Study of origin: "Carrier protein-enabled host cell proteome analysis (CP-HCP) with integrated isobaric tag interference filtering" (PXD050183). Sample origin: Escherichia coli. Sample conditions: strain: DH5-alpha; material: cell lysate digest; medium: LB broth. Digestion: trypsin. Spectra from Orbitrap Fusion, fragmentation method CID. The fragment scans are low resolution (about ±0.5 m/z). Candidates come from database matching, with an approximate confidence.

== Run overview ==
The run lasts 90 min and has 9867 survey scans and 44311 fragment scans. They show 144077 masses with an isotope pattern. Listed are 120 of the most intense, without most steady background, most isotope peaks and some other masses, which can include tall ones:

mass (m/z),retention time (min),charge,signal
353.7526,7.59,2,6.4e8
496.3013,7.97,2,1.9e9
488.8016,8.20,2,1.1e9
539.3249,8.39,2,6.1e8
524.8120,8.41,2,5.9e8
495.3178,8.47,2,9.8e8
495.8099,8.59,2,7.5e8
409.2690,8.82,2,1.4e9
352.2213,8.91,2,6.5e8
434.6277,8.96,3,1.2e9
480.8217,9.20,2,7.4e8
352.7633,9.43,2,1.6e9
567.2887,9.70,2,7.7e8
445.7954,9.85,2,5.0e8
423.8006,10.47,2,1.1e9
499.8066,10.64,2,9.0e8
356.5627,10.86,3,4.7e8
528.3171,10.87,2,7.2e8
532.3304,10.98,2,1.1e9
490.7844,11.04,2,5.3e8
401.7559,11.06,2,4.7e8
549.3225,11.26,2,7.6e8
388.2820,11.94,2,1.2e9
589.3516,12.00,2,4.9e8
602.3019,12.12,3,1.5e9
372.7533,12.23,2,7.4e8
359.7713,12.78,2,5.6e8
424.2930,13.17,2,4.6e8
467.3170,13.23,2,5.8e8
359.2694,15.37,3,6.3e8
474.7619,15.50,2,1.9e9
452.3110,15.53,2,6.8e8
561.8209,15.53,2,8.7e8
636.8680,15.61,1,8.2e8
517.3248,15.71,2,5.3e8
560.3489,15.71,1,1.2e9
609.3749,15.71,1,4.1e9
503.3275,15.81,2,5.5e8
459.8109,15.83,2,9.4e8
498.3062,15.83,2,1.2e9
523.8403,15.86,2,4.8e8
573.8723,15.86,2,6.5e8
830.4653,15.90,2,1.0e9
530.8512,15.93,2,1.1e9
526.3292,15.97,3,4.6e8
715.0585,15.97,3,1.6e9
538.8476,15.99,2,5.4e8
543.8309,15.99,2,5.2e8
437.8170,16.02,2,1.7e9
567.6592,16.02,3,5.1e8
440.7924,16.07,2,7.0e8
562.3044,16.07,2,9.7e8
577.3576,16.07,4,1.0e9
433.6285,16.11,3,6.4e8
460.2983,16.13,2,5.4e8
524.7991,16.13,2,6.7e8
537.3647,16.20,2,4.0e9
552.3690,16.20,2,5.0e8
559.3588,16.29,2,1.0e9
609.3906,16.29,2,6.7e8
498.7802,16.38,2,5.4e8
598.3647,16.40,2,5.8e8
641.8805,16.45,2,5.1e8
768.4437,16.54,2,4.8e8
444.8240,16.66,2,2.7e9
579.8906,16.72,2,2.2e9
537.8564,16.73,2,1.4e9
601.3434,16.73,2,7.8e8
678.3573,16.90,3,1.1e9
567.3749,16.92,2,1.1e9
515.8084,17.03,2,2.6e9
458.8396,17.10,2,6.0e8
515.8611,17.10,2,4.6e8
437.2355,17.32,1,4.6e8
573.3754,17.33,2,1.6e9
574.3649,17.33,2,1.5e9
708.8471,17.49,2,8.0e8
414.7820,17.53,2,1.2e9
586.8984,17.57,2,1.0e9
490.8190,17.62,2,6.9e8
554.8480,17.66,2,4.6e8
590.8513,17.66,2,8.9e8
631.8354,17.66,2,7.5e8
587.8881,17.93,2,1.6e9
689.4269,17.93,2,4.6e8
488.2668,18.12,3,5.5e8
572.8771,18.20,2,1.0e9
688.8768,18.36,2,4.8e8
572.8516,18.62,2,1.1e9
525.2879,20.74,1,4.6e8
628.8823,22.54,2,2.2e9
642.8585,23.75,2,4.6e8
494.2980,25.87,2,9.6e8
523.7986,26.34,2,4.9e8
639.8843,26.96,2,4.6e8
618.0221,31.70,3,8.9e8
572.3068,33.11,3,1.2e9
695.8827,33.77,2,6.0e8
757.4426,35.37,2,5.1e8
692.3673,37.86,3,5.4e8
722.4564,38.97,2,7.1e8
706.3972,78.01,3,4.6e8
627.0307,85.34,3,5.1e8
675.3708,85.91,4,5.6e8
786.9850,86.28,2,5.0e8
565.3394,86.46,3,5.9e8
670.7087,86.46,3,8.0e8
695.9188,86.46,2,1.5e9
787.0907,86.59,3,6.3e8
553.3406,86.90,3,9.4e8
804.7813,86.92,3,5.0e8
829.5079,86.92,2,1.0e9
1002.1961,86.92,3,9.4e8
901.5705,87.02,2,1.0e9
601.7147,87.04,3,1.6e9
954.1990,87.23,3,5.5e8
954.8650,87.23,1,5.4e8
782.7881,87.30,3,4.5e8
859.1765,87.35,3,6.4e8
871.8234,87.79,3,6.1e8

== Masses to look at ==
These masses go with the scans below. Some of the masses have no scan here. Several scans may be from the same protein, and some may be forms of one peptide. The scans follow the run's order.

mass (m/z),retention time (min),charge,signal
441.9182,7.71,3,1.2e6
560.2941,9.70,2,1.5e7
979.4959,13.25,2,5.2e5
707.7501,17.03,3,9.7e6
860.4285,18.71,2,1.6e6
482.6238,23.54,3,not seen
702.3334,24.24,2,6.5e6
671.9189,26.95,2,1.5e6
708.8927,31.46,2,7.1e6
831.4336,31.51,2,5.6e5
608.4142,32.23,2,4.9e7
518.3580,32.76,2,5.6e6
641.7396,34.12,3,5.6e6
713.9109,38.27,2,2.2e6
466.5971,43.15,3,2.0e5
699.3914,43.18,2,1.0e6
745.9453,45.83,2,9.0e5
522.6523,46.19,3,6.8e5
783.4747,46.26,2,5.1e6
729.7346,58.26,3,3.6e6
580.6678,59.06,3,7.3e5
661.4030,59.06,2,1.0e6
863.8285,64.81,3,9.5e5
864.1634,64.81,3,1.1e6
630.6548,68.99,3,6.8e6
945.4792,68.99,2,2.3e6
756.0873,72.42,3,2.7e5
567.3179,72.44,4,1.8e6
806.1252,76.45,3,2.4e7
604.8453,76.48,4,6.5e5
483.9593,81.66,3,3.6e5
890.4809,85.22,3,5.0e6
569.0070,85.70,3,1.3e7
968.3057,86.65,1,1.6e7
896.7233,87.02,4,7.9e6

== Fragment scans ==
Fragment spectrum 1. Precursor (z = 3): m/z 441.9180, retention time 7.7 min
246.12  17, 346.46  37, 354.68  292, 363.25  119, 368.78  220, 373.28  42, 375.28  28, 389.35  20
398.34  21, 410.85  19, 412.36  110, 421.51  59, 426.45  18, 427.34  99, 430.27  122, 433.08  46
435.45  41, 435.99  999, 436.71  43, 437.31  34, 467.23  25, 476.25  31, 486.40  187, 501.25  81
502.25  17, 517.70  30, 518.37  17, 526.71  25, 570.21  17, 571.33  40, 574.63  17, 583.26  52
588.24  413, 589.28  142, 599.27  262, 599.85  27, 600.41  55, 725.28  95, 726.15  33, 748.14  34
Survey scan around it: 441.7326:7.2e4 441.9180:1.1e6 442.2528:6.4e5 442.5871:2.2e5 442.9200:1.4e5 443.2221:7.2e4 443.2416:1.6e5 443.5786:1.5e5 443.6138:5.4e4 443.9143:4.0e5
Assignment: [TMT6plex]-QQLHSQTPR
Assignment confidence: 99%
Peak annotations: {"y6++": 363.25, "b4++": 368.78, "y3+": 373.28, "b5++": 412.36, "prec-H2O+++": 435.99, "b6++": 476.25, "b2+": 486.40, "y4+": 501.25, "y4+ isotope": 502.25, "b7++": 526.71, "y5+": 588.24, "y5+ isotope": 589.28, "b3+": 599.27, "y6+": 725.28, "y6+ isotope": 726.15}

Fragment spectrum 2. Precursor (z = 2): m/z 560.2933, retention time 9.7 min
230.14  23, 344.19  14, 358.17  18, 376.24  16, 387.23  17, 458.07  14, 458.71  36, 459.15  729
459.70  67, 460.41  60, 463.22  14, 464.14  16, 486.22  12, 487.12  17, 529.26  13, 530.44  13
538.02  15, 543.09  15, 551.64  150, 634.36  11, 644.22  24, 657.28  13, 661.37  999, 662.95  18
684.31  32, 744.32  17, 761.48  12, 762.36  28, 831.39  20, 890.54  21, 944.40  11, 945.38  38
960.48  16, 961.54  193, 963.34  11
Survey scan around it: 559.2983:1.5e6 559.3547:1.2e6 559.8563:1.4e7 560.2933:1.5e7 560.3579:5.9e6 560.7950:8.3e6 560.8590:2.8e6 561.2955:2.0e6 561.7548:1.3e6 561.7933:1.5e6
Assignment: [TMT6plex]-NDPQFNR
Assignment confidence: 95%
Peak annotations: {"b2+": 459.15, "y5-NH3+": 644.22, "y5+": 661.37, "b4+": 684.31, "b6+": 945.38}

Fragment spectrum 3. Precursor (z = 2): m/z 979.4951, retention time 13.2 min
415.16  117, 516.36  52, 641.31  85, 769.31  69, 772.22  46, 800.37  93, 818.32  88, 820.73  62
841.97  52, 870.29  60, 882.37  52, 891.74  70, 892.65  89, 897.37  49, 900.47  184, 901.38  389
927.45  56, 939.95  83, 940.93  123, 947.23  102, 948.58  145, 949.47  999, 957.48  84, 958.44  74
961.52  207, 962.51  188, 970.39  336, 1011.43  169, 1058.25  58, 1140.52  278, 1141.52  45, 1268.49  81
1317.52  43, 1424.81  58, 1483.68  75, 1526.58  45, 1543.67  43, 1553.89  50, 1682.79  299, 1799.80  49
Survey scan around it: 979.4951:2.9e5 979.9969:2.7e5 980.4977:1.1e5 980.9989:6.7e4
Assignment: [TMT6plex]-ANPEQLEEQREETR
Assignment confidence: 99%
Peak annotations: {"b2+": 415.16, "b4+": 641.31, "b5+": 769.31, "y12++": 772.22, "y6-H2O+": 800.37, "y6+": 818.32, "b12++": 841.97, "b6+": 882.37, "b13++": 892.65, "y7+": 947.23, "prec-H2O++": 970.39, "b7+": 1011.43, "y8-H2O+": 1058.25, "b8+": 1140.52, "b8+ isotope": 1141.52, "b9+": 1268.49, "y10+": 1317.52, "b10+": 1424.81, "y12-NH3+": 1526.58, "y12+": 1543.67, "b12+": 1682.79}

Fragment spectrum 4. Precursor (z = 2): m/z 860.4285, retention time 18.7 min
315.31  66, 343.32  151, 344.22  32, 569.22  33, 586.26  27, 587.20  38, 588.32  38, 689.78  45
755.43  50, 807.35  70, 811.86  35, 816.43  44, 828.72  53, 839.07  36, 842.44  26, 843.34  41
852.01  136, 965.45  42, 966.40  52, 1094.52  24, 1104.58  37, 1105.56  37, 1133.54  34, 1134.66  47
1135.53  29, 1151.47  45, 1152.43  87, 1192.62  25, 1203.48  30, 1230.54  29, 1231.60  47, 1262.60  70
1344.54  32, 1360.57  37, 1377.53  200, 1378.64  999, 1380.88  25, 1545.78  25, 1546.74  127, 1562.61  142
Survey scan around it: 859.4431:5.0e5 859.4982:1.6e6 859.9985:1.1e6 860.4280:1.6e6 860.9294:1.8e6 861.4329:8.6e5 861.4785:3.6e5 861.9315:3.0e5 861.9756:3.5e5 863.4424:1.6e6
Assignment: [TMT6plex]-IPEGESMQELSDR
Assignment confidence: 99%
Peak annotations: {"a1+": 315.31, "b1+": 343.32, "b3+": 569.22, "b5+": 755.43, "b6+": 842.44, "y8+": 965.45, "y9+": 1094.52, "y10-H2O+": 1133.54, "y10+": 1151.47, "b9+": 1230.54, "y11-H2O+": 1262.60, "y12-NH3+": 1360.57, "y12+": 1377.53, "b12+": 1545.78}

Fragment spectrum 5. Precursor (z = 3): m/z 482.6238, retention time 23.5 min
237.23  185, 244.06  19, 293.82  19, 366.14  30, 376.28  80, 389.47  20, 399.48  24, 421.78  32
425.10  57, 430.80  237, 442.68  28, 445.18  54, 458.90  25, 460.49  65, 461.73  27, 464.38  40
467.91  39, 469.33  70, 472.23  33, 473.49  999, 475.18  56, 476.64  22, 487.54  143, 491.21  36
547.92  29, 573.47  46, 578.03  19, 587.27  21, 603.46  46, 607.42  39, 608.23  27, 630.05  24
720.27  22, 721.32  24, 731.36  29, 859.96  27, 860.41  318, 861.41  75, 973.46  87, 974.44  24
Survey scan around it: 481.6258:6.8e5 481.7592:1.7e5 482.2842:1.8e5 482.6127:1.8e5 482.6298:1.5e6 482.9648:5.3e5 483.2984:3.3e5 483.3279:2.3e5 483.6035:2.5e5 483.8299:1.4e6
Assignment: [TMT6plex]-MIEQEIPK[TMT6plex]
Assignment confidence: 99%
Peak annotations: {"y2++": 237.23, "y1+": 376.28, "b5++": 430.80, "y2+": 473.49, "b6++": 487.54, "b3+": 603.46, "b4+": 731.36, "b5+": 860.41, "b5+ isotope": 861.41, "b6+": 973.46, "b6+ isotope": 974.44}

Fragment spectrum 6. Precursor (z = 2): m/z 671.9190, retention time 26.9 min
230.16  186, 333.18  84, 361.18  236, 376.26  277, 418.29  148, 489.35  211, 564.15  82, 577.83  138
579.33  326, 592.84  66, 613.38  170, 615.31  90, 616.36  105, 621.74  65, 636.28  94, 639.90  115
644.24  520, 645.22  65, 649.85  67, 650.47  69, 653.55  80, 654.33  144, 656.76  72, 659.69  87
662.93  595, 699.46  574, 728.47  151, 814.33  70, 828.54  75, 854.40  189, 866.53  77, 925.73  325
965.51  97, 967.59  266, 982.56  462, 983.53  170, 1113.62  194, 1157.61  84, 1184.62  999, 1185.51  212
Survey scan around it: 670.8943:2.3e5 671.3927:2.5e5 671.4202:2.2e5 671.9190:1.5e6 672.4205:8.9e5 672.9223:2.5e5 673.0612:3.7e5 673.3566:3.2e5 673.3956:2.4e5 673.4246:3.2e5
Assignment: [TMT6plex]-MGPEPIIK[TMT6plex]
Assignment confidence: 99%
Peak annotations: {"a1+": 333.18, "b1+": 361.18, "y1+": 376.26, "b2+": 418.29, "y2+": 489.35, "b4+": 644.24, "b4+ isotope": 645.22, "prec-H2O++": 662.93, "y4+": 699.46, "y5+": 828.54, "b6+": 854.40, "y6+": 925.73, "y7-NH3+": 965.51, "b7+": 967.59, "y7+": 982.56, "y7+ isotope": 983.53}

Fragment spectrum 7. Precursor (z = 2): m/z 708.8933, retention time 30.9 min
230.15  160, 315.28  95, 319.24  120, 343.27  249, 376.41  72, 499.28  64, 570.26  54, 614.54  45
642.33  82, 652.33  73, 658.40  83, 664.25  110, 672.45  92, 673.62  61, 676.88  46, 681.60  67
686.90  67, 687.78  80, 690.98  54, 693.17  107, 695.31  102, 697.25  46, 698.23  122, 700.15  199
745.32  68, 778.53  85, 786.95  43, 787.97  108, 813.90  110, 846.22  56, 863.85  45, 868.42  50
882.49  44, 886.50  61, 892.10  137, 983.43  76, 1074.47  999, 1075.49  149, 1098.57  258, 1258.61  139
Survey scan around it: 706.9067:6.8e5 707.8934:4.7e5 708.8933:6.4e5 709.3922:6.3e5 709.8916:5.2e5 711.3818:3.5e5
Assignment: [TMT6plex]-LPMTPITDSGR
Assignment confidence: 99%
Peak annotations: {"a1+": 315.28, "y3+": 319.24, "b1+": 343.27, "b4+": 672.45, "prec-H2O++": 700.15, "y7+": 745.32, "b6+": 882.49, "b7+": 983.43, "y10+": 1074.47, "y10+ isotope": 1075.49, "b8+": 1098.57}

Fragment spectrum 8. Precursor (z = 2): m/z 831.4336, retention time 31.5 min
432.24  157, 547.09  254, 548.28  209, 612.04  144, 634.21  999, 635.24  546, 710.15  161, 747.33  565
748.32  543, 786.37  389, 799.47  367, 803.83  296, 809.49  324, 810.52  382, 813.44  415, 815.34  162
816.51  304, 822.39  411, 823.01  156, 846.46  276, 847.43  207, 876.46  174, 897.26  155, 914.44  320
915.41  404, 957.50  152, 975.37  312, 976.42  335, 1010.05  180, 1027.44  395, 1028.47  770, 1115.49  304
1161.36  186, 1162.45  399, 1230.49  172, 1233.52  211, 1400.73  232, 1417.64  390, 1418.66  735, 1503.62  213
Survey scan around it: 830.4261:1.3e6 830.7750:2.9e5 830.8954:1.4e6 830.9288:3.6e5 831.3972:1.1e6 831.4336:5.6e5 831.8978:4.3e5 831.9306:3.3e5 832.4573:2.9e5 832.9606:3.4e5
Assignment: [TMT6plex]-AEAWEVLSDEQR
Assignment confidence: 90%
Peak annotations: {"y3+": 432.24, "y4+": 547.09, "y5+": 634.21, "y5+ isotope": 635.24, "y6+": 747.33, "b5+": 816.51, "prec-H2O++": 822.39, "y7+": 846.46, "b6-H2O+": 897.26, "b6+": 915.41, "y8-H2O+": 957.50, "y8+": 975.37, "b7+": 1028.47, "b8+": 1115.49, "y9+": 1161.36, "b9+": 1230.49}

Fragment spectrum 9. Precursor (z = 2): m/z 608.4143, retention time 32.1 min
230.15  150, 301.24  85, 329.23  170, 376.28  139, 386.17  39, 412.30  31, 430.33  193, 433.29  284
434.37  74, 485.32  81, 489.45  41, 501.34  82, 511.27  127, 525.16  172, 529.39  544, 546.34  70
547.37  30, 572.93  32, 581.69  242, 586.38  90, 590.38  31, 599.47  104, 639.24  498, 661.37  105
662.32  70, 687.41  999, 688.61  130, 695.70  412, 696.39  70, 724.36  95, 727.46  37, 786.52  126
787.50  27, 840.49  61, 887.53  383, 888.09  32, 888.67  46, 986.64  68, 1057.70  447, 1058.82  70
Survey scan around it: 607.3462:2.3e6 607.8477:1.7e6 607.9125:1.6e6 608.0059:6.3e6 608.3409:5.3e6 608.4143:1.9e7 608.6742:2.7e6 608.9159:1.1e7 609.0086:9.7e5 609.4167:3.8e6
Assignment: [TMT6plex]-VTVPTLK[TMT6plex]
Assignment confidence: 99%
Peak annotations: {"a1+": 301.24, "b1+": 329.23, "y1+": 376.28, "b2-H2O+": 412.30, "b2+": 430.33, "y2+": 489.45, "a3+": 501.34, "b3-H2O+": 511.27, "b3+": 529.39, "y3+": 590.38, "prec-H2O++": 599.47, "y4+": 687.41, "y4+ isotope": 688.61, "b5+": 727.46, "y5+": 786.52, "y5+ isotope": 787.50, "b6+": 840.49, "y6+": 887.53}

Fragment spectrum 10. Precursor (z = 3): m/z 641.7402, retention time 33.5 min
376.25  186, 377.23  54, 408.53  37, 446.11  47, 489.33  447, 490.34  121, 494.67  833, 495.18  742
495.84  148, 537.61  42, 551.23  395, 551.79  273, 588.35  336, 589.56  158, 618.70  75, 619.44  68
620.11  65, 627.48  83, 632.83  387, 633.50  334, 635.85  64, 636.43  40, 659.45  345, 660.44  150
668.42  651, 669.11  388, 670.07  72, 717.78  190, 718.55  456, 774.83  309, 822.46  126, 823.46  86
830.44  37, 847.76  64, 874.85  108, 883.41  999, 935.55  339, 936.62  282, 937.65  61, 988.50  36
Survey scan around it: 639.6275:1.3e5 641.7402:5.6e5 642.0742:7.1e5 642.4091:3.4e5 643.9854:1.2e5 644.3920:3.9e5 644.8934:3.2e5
Assignment: [TMT6plex]-K[TMT6plex]QTGDLYAVLK[TMT6plex]
Assignment confidence: 99%
Peak annotations: {"y1+": 376.25, "y1+ isotope": 377.23, "y2+": 489.33, "y2+ isotope": 490.34, "b5++": 494.67, "b6++": 551.23, "y3+": 588.35, "b7++": 632.83, "prec-H2O+++": 635.85, "y4+": 659.45, "y4+ isotope": 660.44, "b8++": 668.42, "y10++": 669.11, "b9++": 717.78, "b10++": 774.83, "y5+": 822.46, "y5+ isotope": 823.46, "y6+": 935.55, "b5+": 988.50}

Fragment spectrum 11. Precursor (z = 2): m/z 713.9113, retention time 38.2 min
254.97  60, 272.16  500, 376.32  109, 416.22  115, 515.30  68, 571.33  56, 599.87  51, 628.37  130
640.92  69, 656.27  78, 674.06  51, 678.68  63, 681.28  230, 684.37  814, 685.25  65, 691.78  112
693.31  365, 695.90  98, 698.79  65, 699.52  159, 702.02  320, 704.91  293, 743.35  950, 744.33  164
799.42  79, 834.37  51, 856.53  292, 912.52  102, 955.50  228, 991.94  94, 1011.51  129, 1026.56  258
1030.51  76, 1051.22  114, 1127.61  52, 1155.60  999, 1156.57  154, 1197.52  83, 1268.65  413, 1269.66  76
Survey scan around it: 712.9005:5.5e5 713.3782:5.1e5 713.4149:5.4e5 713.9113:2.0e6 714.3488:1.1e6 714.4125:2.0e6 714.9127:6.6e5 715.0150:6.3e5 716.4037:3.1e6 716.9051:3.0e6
Assignment: [TMT6plex]-GEVLDIVAEPR
Assignment confidence: 99%
Peak annotations: {"y2-NH3+": 254.97, "y2+": 272.16, "b2+": 416.22, "b3+": 515.30, "y5+": 571.33, "b4+": 628.37, "y6+": 684.37, "y6+ isotope": 685.25, "prec-H2O++": 704.91, "b5+": 743.35, "b5+ isotope": 744.33, "y7+": 799.42, "b6+": 856.53, "y8+": 912.52, "b7+": 955.50, "y9+": 1011.51, "b8+": 1026.56, "a9+": 1127.61, "b9+": 1155.60, "b9+ isotope": 1156.57}

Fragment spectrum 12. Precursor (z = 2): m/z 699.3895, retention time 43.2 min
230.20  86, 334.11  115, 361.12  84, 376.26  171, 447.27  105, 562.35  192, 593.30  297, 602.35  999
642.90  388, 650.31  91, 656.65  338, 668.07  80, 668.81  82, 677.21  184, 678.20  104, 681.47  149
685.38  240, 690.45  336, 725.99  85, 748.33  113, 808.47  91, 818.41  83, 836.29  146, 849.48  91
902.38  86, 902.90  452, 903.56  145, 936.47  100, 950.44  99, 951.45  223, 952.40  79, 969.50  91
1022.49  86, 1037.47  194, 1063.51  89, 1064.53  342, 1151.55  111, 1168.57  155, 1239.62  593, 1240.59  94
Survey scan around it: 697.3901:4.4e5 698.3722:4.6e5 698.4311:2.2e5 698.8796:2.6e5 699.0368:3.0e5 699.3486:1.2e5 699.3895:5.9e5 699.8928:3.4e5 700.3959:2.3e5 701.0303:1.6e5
Assignment: [TMT6plex]-MTSTWWK[TMT6plex]
Assignment confidence: 99%
Peak annotations: {"b1+": 361.12, "y1+": 376.26, "y2+": 562.35, "b4+": 650.31, "prec-H2O++": 690.45, "y3+": 748.33, "b5-H2O+": 818.41, "b5+": 836.29, "y4+": 849.48, "y5+": 936.47, "b6+": 1022.49, "y6+": 1037.47}

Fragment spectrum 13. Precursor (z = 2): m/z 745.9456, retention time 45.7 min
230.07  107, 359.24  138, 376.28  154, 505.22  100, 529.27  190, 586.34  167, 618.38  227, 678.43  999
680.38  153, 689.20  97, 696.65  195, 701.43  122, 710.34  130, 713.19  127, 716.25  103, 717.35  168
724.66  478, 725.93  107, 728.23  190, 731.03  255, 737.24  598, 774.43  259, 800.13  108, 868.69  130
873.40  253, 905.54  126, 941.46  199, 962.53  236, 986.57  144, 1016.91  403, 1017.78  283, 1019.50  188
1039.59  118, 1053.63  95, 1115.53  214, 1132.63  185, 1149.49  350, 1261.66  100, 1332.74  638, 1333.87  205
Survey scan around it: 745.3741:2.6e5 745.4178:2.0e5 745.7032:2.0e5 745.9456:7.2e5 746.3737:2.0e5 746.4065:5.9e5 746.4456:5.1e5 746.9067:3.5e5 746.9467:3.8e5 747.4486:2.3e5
Assignment: [TMT6plex]-ELNMGVLEK[TMT6plex]
Assignment confidence: 99%
Peak annotations: {"y1+": 376.28, "y2+": 505.22, "b3+": 586.34, "y3+": 618.38, "b4+ or y4+": 717.35, "prec-H2O++": 737.24, "y5+": 774.43, "b6+": 873.40, "y6+": 905.54, "b7+": 986.57, "y7+": 1019.50, "b8+": 1115.53, "y8+": 1132.63}

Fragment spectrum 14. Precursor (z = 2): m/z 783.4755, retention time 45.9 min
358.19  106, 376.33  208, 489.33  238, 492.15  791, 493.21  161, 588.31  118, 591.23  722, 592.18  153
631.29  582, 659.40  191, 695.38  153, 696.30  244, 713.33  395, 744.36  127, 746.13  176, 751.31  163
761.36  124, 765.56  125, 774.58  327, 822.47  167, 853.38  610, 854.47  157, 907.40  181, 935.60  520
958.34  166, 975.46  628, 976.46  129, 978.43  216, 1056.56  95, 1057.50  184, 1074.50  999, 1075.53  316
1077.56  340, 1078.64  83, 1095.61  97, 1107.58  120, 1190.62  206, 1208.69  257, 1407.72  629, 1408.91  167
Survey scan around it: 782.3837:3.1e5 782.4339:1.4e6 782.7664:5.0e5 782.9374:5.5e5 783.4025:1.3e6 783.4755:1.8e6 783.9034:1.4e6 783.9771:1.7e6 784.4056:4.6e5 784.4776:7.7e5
Against scan 10, this peptide measures about 357.26 Da lighter. Shared peaks include scan 10's y1+, y2+, y3+, y4+, y5+ and y6+. Moved by the same mass: scan 10's b5+ to 631.29 (b4+ here).
Assignment: [TMT6plex]-QTGDLYAVLK[TMT6plex]
Assignment confidence: 99%
Peak annotations: {"b1+": 358.19, "y1+": 376.33, "y2+": 489.33, "y3+": 588.31, "b4+": 631.29, "y4+": 659.40, "b5+": 744.36, "prec-H2O++": 774.58, "y5+": 822.47, "b6+": 907.40, "y6+": 935.60, "b7+": 978.43, "b8+": 1077.56, "b8+ isotope": 1078.64, "y8+": 1107.58, "b9+": 1190.62, "y9+": 1208.69}

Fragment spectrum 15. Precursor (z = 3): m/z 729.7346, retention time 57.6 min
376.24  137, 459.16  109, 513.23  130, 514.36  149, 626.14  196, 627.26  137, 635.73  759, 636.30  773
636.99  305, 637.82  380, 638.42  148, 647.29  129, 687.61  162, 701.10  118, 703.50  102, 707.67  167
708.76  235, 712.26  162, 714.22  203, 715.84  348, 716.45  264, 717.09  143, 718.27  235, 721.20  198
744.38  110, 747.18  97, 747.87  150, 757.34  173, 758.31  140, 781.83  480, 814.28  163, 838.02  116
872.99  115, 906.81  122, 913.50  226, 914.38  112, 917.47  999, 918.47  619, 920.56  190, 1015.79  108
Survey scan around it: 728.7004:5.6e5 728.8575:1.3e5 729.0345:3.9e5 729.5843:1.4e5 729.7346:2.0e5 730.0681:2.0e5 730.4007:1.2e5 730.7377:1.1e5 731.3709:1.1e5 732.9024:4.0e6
Assignment: DYYAIMGVK[TMT6plex]PTDDLK[TMT6plex]
Assignment confidence: 99%
Peak annotations: {"y1+": 376.24, "b4+": 513.23, "b5+": 626.14, "b9++": 636.30, "y13+++": 636.99, "y7++": 637.82, "y8++": 687.61, "y9++": 715.84, "b6+": 757.34, "y10++": 781.83, "b7+": 814.28, "y11++": 838.02, "b14++": 906.81, "b8+": 913.50, "b8+ isotope": 914.38, "y6+": 917.47, "y6+ isotope": 918.47}

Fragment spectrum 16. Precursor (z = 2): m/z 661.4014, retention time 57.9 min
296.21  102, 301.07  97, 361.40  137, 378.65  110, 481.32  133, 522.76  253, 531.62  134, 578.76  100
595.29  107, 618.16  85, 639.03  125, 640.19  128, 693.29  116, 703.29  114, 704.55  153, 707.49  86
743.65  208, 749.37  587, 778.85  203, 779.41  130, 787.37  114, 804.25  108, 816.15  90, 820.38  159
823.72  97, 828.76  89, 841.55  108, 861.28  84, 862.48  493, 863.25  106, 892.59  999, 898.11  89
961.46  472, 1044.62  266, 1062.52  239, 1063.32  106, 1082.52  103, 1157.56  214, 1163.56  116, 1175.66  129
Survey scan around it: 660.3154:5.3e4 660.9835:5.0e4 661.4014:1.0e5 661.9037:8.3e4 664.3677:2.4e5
Assignment: unassigned

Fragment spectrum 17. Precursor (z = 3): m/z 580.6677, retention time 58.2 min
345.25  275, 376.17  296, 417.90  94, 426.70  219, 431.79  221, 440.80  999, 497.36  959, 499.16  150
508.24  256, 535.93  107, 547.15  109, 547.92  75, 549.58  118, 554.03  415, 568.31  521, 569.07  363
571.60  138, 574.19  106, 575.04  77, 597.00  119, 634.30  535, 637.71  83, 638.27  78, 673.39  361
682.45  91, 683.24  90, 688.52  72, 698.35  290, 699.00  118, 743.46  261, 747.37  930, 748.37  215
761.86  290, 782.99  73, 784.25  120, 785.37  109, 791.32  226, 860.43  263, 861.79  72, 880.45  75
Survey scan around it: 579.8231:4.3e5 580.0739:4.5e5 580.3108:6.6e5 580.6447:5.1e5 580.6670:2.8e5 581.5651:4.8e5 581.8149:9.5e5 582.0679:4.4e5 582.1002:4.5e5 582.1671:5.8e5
Assignment: [TMT6plex]-ELGITHIISSDLGR
Assignment confidence: 99%
Peak annotations: {"y3+": 345.25, "b6++": 440.80, "b7++": 497.36, "y9++": 499.16, "y5+": 547.15, "b8++": 554.03, "y6+": 634.30, "b11++": 698.35, "b5+": 743.46, "y7+": 747.37, "y7+ isotope": 748.37, "y8+": 860.43, "b6+": 880.45}

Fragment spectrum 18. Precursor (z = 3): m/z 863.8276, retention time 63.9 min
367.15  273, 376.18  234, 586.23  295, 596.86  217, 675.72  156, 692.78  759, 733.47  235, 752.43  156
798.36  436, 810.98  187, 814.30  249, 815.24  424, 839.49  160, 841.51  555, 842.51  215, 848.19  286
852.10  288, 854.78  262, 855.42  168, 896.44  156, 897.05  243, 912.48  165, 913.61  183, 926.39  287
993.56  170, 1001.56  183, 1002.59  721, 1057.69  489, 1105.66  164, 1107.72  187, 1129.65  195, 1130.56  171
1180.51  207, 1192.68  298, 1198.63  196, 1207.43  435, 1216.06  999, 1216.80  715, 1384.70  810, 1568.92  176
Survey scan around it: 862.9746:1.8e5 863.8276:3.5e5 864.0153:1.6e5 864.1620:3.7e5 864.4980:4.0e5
Assignment: [TMT6plex]-EVQPDQMINISGSLDK[TMT6plex]K[TMT6plex]
Assignment confidence: 99%
Peak annotations: {"y2++": 367.15, "y1+": 376.18, "b3+": 586.23, "y7++": 596.86, "y2+": 733.47, "b5+": 798.36, "b13++": 815.24, "y12++": 896.44, "b6+": 926.39, "y14-H2O++": 993.56, "y14++": 1002.59, "y6+": 1105.66, "b16++": 1107.72, "y7+": 1192.68}

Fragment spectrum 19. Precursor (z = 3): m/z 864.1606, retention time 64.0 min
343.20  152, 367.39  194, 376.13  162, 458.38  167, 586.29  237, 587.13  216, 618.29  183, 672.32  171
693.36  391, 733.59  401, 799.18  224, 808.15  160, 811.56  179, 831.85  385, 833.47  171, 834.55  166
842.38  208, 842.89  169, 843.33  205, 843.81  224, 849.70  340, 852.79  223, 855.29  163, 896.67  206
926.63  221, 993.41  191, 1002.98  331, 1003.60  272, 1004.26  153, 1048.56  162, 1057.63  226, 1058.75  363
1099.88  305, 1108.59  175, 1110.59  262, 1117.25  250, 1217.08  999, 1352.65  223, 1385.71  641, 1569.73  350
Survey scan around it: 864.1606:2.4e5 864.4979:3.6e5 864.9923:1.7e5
Assignment: [TMT6plex]-EVQPDQMINISGSLDK[TMT6plex]K[TMT6plex] as its M+1 isotope
Assignment confidence: 70%
Not ruled out: [TMT6plex]-EVQPDQMIN[Deamidated]ISGSLDK[TMT6plex]K[TMT6plex] (prob. 15%); none of these (prob. 15%)
A deamidated peptide is hard to tell from a heavier isotope of the unmodified one.
Peak annotations (first sequence): {"y2++": 367.39, "y1+": 376.13, "b2+": 458.38, "b3+ or b8++": 586.29, "y2+": 733.59, "y12++": 896.67, "b6+": 926.63, "y14++": 1002.98, "y5+": 1048.56, "b7+": 1057.63}

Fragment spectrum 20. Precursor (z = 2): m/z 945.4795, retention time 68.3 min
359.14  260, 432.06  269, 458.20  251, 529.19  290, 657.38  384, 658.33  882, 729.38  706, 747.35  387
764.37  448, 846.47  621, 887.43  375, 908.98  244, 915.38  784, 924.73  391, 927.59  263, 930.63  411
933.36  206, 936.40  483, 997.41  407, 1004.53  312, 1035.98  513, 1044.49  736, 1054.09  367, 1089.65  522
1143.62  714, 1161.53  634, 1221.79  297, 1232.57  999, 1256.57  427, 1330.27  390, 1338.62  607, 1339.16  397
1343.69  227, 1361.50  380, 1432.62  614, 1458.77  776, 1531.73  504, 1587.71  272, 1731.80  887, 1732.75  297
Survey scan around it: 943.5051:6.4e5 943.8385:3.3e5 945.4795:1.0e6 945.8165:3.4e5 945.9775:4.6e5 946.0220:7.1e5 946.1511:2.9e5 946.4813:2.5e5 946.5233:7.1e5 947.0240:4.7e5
Compared with scan 8, the neutral mass is about 228.09 Da heavier. Shared peaks include that scan's y3+, y6+, y7+ and y9+. Shifted by that mass: scan 8's b5+ to 1044.49 (b7+ here), b6+ to 1143.62 (b8+ here), b7+ to 1256.57 (b9+ here), b8+ to 1343.69 (b10+ here), b9+ to 1458.77 (b11+ here).
Assignment: [TMT6plex]-EVAEAWEVLSDEQR
Assignment confidence: 99%
Peak annotations: {"b1+": 359.14, "y3+": 432.06, "b2+": 458.20, "y4-H2O+ or b3+": 529.19, "b4+": 658.33, "b5+": 729.38, "y6+": 747.35, "y7+": 846.47, "a6+": 887.43, "b6+": 915.38, "prec-H2O++": 936.40, "b7+": 1044.49, "b8+": 1143.62, "y9+": 1161.53, "y10+": 1232.57, "b9+": 1256.57, "b10+": 1343.69, "y11+": 1361.50, "y12+": 1432.62, "b11+": 1458.77, "y13+": 1531.73, "b12+": 1587.71}

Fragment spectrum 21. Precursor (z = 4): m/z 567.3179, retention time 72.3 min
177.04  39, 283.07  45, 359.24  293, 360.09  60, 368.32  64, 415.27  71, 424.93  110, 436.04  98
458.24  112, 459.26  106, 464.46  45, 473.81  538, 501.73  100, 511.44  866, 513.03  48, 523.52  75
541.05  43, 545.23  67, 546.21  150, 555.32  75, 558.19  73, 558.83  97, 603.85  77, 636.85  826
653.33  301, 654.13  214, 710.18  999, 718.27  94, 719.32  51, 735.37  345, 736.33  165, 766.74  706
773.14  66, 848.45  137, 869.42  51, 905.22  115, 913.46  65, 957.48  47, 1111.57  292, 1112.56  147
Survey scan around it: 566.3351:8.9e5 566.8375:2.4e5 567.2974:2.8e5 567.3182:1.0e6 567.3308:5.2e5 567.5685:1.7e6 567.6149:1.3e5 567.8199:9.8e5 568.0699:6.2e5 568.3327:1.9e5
Assignment: [TMT6plex]-AIAEHTDLPQILYNVPSR
Assignment confidence: 90%
Peak annotations: {"y3+": 359.24, "y3+ isotope": 360.09, "y6++": 368.32, "y7++": 424.93, "y4+": 458.24, "b8++": 541.05, "y9++": 545.23, "y5-NH3+": 555.32, "b10++": 653.33, "b11++": 710.18, "y6-NH3+": 718.27, "y6-NH3+ isotope": 719.32, "y6+": 735.37, "y6+ isotope": 736.33, "b12++": 766.74, "y7+": 848.45, "b14++": 905.22}

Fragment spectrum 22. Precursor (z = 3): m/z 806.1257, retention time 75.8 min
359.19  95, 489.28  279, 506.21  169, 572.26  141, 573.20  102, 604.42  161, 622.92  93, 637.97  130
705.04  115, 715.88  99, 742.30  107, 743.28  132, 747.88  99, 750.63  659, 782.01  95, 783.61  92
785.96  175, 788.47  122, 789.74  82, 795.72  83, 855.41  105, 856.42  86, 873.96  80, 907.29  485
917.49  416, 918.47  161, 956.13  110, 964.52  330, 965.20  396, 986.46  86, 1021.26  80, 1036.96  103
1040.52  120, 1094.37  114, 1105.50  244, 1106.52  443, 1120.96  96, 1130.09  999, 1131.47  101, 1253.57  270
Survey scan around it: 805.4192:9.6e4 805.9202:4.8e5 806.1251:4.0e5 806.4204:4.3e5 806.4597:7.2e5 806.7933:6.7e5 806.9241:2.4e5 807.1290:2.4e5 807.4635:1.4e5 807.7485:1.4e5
Relative to scan 15, the neutral mass is about 229.17 Da heavier. Recurring here: that scan's y6+, y7++ and y9++. Moved by the same mass, divided by the ion's charge: scan 15's b4+ to 742.30, b5+ to 855.41, b6+ to 986.46, b9++ to 750.63, b14++ to 1021.26.
Assignment: [TMT6plex]-DYYAIMGVK[TMT6plex]PTDDLK[TMT6plex]
Assignment confidence: 99%
Peak annotations: {"y1-NH3+": 359.19, "y2+": 489.28, "b8++": 572.26, "y3+": 604.42, "y7++": 637.97, "y9++": 715.88, "b4+": 742.30, "b9++": 750.63, "b5+": 855.41, "y12++": 873.96, "b12++": 907.29, "y6+": 917.49, "y6+ isotope": 918.47, "b13++": 964.52, "b6+": 986.46, "b14++": 1021.26, "y14++": 1036.96}

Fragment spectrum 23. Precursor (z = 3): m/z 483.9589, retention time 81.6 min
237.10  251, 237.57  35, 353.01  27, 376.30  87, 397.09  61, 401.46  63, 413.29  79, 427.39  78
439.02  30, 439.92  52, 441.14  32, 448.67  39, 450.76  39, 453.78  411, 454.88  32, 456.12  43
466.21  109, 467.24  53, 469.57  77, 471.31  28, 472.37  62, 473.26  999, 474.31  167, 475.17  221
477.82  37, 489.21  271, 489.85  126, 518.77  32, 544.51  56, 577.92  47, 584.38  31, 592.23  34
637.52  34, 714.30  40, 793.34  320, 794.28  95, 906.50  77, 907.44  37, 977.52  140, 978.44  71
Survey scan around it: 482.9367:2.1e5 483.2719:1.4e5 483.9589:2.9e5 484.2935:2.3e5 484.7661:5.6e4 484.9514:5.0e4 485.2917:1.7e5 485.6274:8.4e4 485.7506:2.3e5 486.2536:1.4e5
Assignment: [TMT6plex]-TWFELAPK[TMT6plex]
Assignment confidence: 99%
Peak annotations: {"y2++": 237.10, "y1+": 376.30, "b5++": 453.78, "y2+": 473.26, "y2+ isotope": 474.31, "b6++ or a2+": 489.21, "y3+": 544.51, "b4+": 793.34, "b4+ isotope": 794.28, "b5+": 906.50, "b5+ isotope": 907.44, "b6+": 977.52, "b6+ isotope": 978.44}

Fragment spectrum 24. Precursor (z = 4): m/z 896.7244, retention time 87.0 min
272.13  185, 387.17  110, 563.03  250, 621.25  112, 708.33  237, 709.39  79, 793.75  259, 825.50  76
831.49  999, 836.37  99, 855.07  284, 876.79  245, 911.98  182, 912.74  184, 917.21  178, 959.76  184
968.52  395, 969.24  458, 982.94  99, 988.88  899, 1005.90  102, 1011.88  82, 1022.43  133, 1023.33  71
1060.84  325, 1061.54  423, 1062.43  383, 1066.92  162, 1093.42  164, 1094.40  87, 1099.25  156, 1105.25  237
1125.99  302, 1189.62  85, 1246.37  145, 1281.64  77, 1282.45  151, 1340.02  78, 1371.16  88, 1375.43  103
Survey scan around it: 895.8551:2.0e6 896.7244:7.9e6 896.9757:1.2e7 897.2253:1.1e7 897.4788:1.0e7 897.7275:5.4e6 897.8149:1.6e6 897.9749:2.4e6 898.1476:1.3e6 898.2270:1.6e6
Assignment: [TMT6plex]-IVMPPK[TMT6plex]PDENTAALWQQLADAQSSFDPR
Assignment confidence: 99%
Peak annotations: {"y2+": 272.13, "y3+": 387.17, "b6++": 563.03, "y5+": 621.25, "y6+": 708.33, "y6+ isotope": 709.39, "y7+": 836.37, "b12++": 876.79, "b13++": 911.98, "y16++": 917.21, "b14-H2O++": 959.76, "b14++": 968.52, "y9+": 1022.43, "y9+ isotope": 1023.33, "b15++": 1061.54, "y10+": 1093.42, "y10+ isotope": 1094.40, "b16++": 1125.99, "b17++ or y11-NH3+": 1189.62, "b18++": 1246.37, "b19++": 1281.64}

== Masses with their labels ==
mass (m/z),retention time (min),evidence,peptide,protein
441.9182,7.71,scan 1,[TMT6plex]-QQLHSQTPR,rnb
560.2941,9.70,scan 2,[TMT6plex]-NDPQFNR,cbpA
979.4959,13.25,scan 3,[TMT6plex]-ANPEQLEEQREETR,rraB
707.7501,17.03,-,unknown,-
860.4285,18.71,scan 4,[TMT6plex]-IPEGESMQELSDR,gpmB
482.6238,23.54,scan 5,[TMT6plex]-MIEQEIPK[TMT6plex],cbpA
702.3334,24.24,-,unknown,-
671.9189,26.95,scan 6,[TMT6plex]-MGPEPIIK[TMT6plex],frdC
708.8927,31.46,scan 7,[TMT6plex]-LPMTPITDSGR,dapA
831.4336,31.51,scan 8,[TMT6plex]-AEAWEVLSDEQR,cbpA
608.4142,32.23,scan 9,[TMT6plex]-VTVPTLK[TMT6plex],cbpA
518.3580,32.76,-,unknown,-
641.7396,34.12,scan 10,[TMT6plex]-K[TMT6plex]QTGDLYAVLK[TMT6plex],cbpA
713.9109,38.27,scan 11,[TMT6plex]-GEVLDIVAEPR,rnb
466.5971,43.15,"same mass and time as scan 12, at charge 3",[TMT6plex]-MTSTWWK[TMT6plex],frdC
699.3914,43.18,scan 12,[TMT6plex]-MTSTWWK[TMT6plex],frdC
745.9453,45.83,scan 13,[TMT6plex]-ELNMGVLEK[TMT6plex],gpmB
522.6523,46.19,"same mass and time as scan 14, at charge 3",[TMT6plex]-QTGDLYAVLK[TMT6plex],cbpA
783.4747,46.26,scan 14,[TMT6plex]-QTGDLYAVLK[TMT6plex],cbpA
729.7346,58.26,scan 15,DYYAIMGVK[TMT6plex]PTDDLK[TMT6plex],cbpA
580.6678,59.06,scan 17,[TMT6plex]-ELGITHIISSDLGR,gpmB
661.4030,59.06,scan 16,unknown,-
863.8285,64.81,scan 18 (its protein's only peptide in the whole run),[TMT6plex]-EVQPDQMINISGSLDK[TMT6plex]K[TMT6plex],ydeI (rests on one peptide)
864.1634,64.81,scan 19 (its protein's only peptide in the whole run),[TMT6plex]-EVQPDQMINISGSLDK[TMT6plex]K[TMT6plex] as its M+1 isotope (uncertain),ydeI (rests on one peptide)
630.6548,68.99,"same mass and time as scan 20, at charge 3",[TMT6plex]-EVAEAWEVLSDEQR,cbpA
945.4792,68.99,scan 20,[TMT6plex]-EVAEAWEVLSDEQR,cbpA
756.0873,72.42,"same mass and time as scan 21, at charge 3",[TMT6plex]-AIAEHTDLPQILYNVPSR,dapA
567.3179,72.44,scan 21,[TMT6plex]-AIAEHTDLPQILYNVPSR,dapA
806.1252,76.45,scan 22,[TMT6plex]-DYYAIMGVK[TMT6plex]PTDDLK[TMT6plex],cbpA
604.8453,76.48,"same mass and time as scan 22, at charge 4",[TMT6plex]-DYYAIMGVK[TMT6plex]PTDDLK[TMT6plex],cbpA
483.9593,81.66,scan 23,[TMT6plex]-TWFELAPK[TMT6plex],frdC
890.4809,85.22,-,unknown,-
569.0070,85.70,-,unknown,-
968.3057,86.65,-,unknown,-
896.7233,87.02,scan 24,[TMT6plex]-IVMPPK[TMT6plex]PDENTAALWQQLADAQSSFDPR,cbpA

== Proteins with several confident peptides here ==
- Scans 1 and 11: 2 peptides of Exoribonuclease 2 (rnb, Q8X7D6). These scans cover residues 13-21 and 372-382 of its 644 residues.
- Scans 2, 5, 8, 9, 10, 14, 15, 20, 22 and 24: 9 peptides of Curved DNA-binding protein (cbpA, P36659). These scans cover residues 5-19, 48-61, 73-79, 151-158, 228-234 and 262-300 of its 306 residues.
- Scans 4, 13 and 17: 3 peptides of Probable phosphoglycerate mutase GpmB (gpmB, P0A7A3). These scans cover residues 45-58, 82-90 and 116-128 of its 215 residues.
- Scans 6, 12 and 23: 3 peptides of Fumarate reductase subunit C (frdC, P0A8Q2). These scans cover residues 12-18, 86-93 and 104-111 of its 131 residues.
- Scans 7 and 21: 2 peptides of 4-hydroxy-tetrahydrodipicolinate synthase (dapA, P63944). These scans cover residues 121-138 and 269-279 of its 292 residues.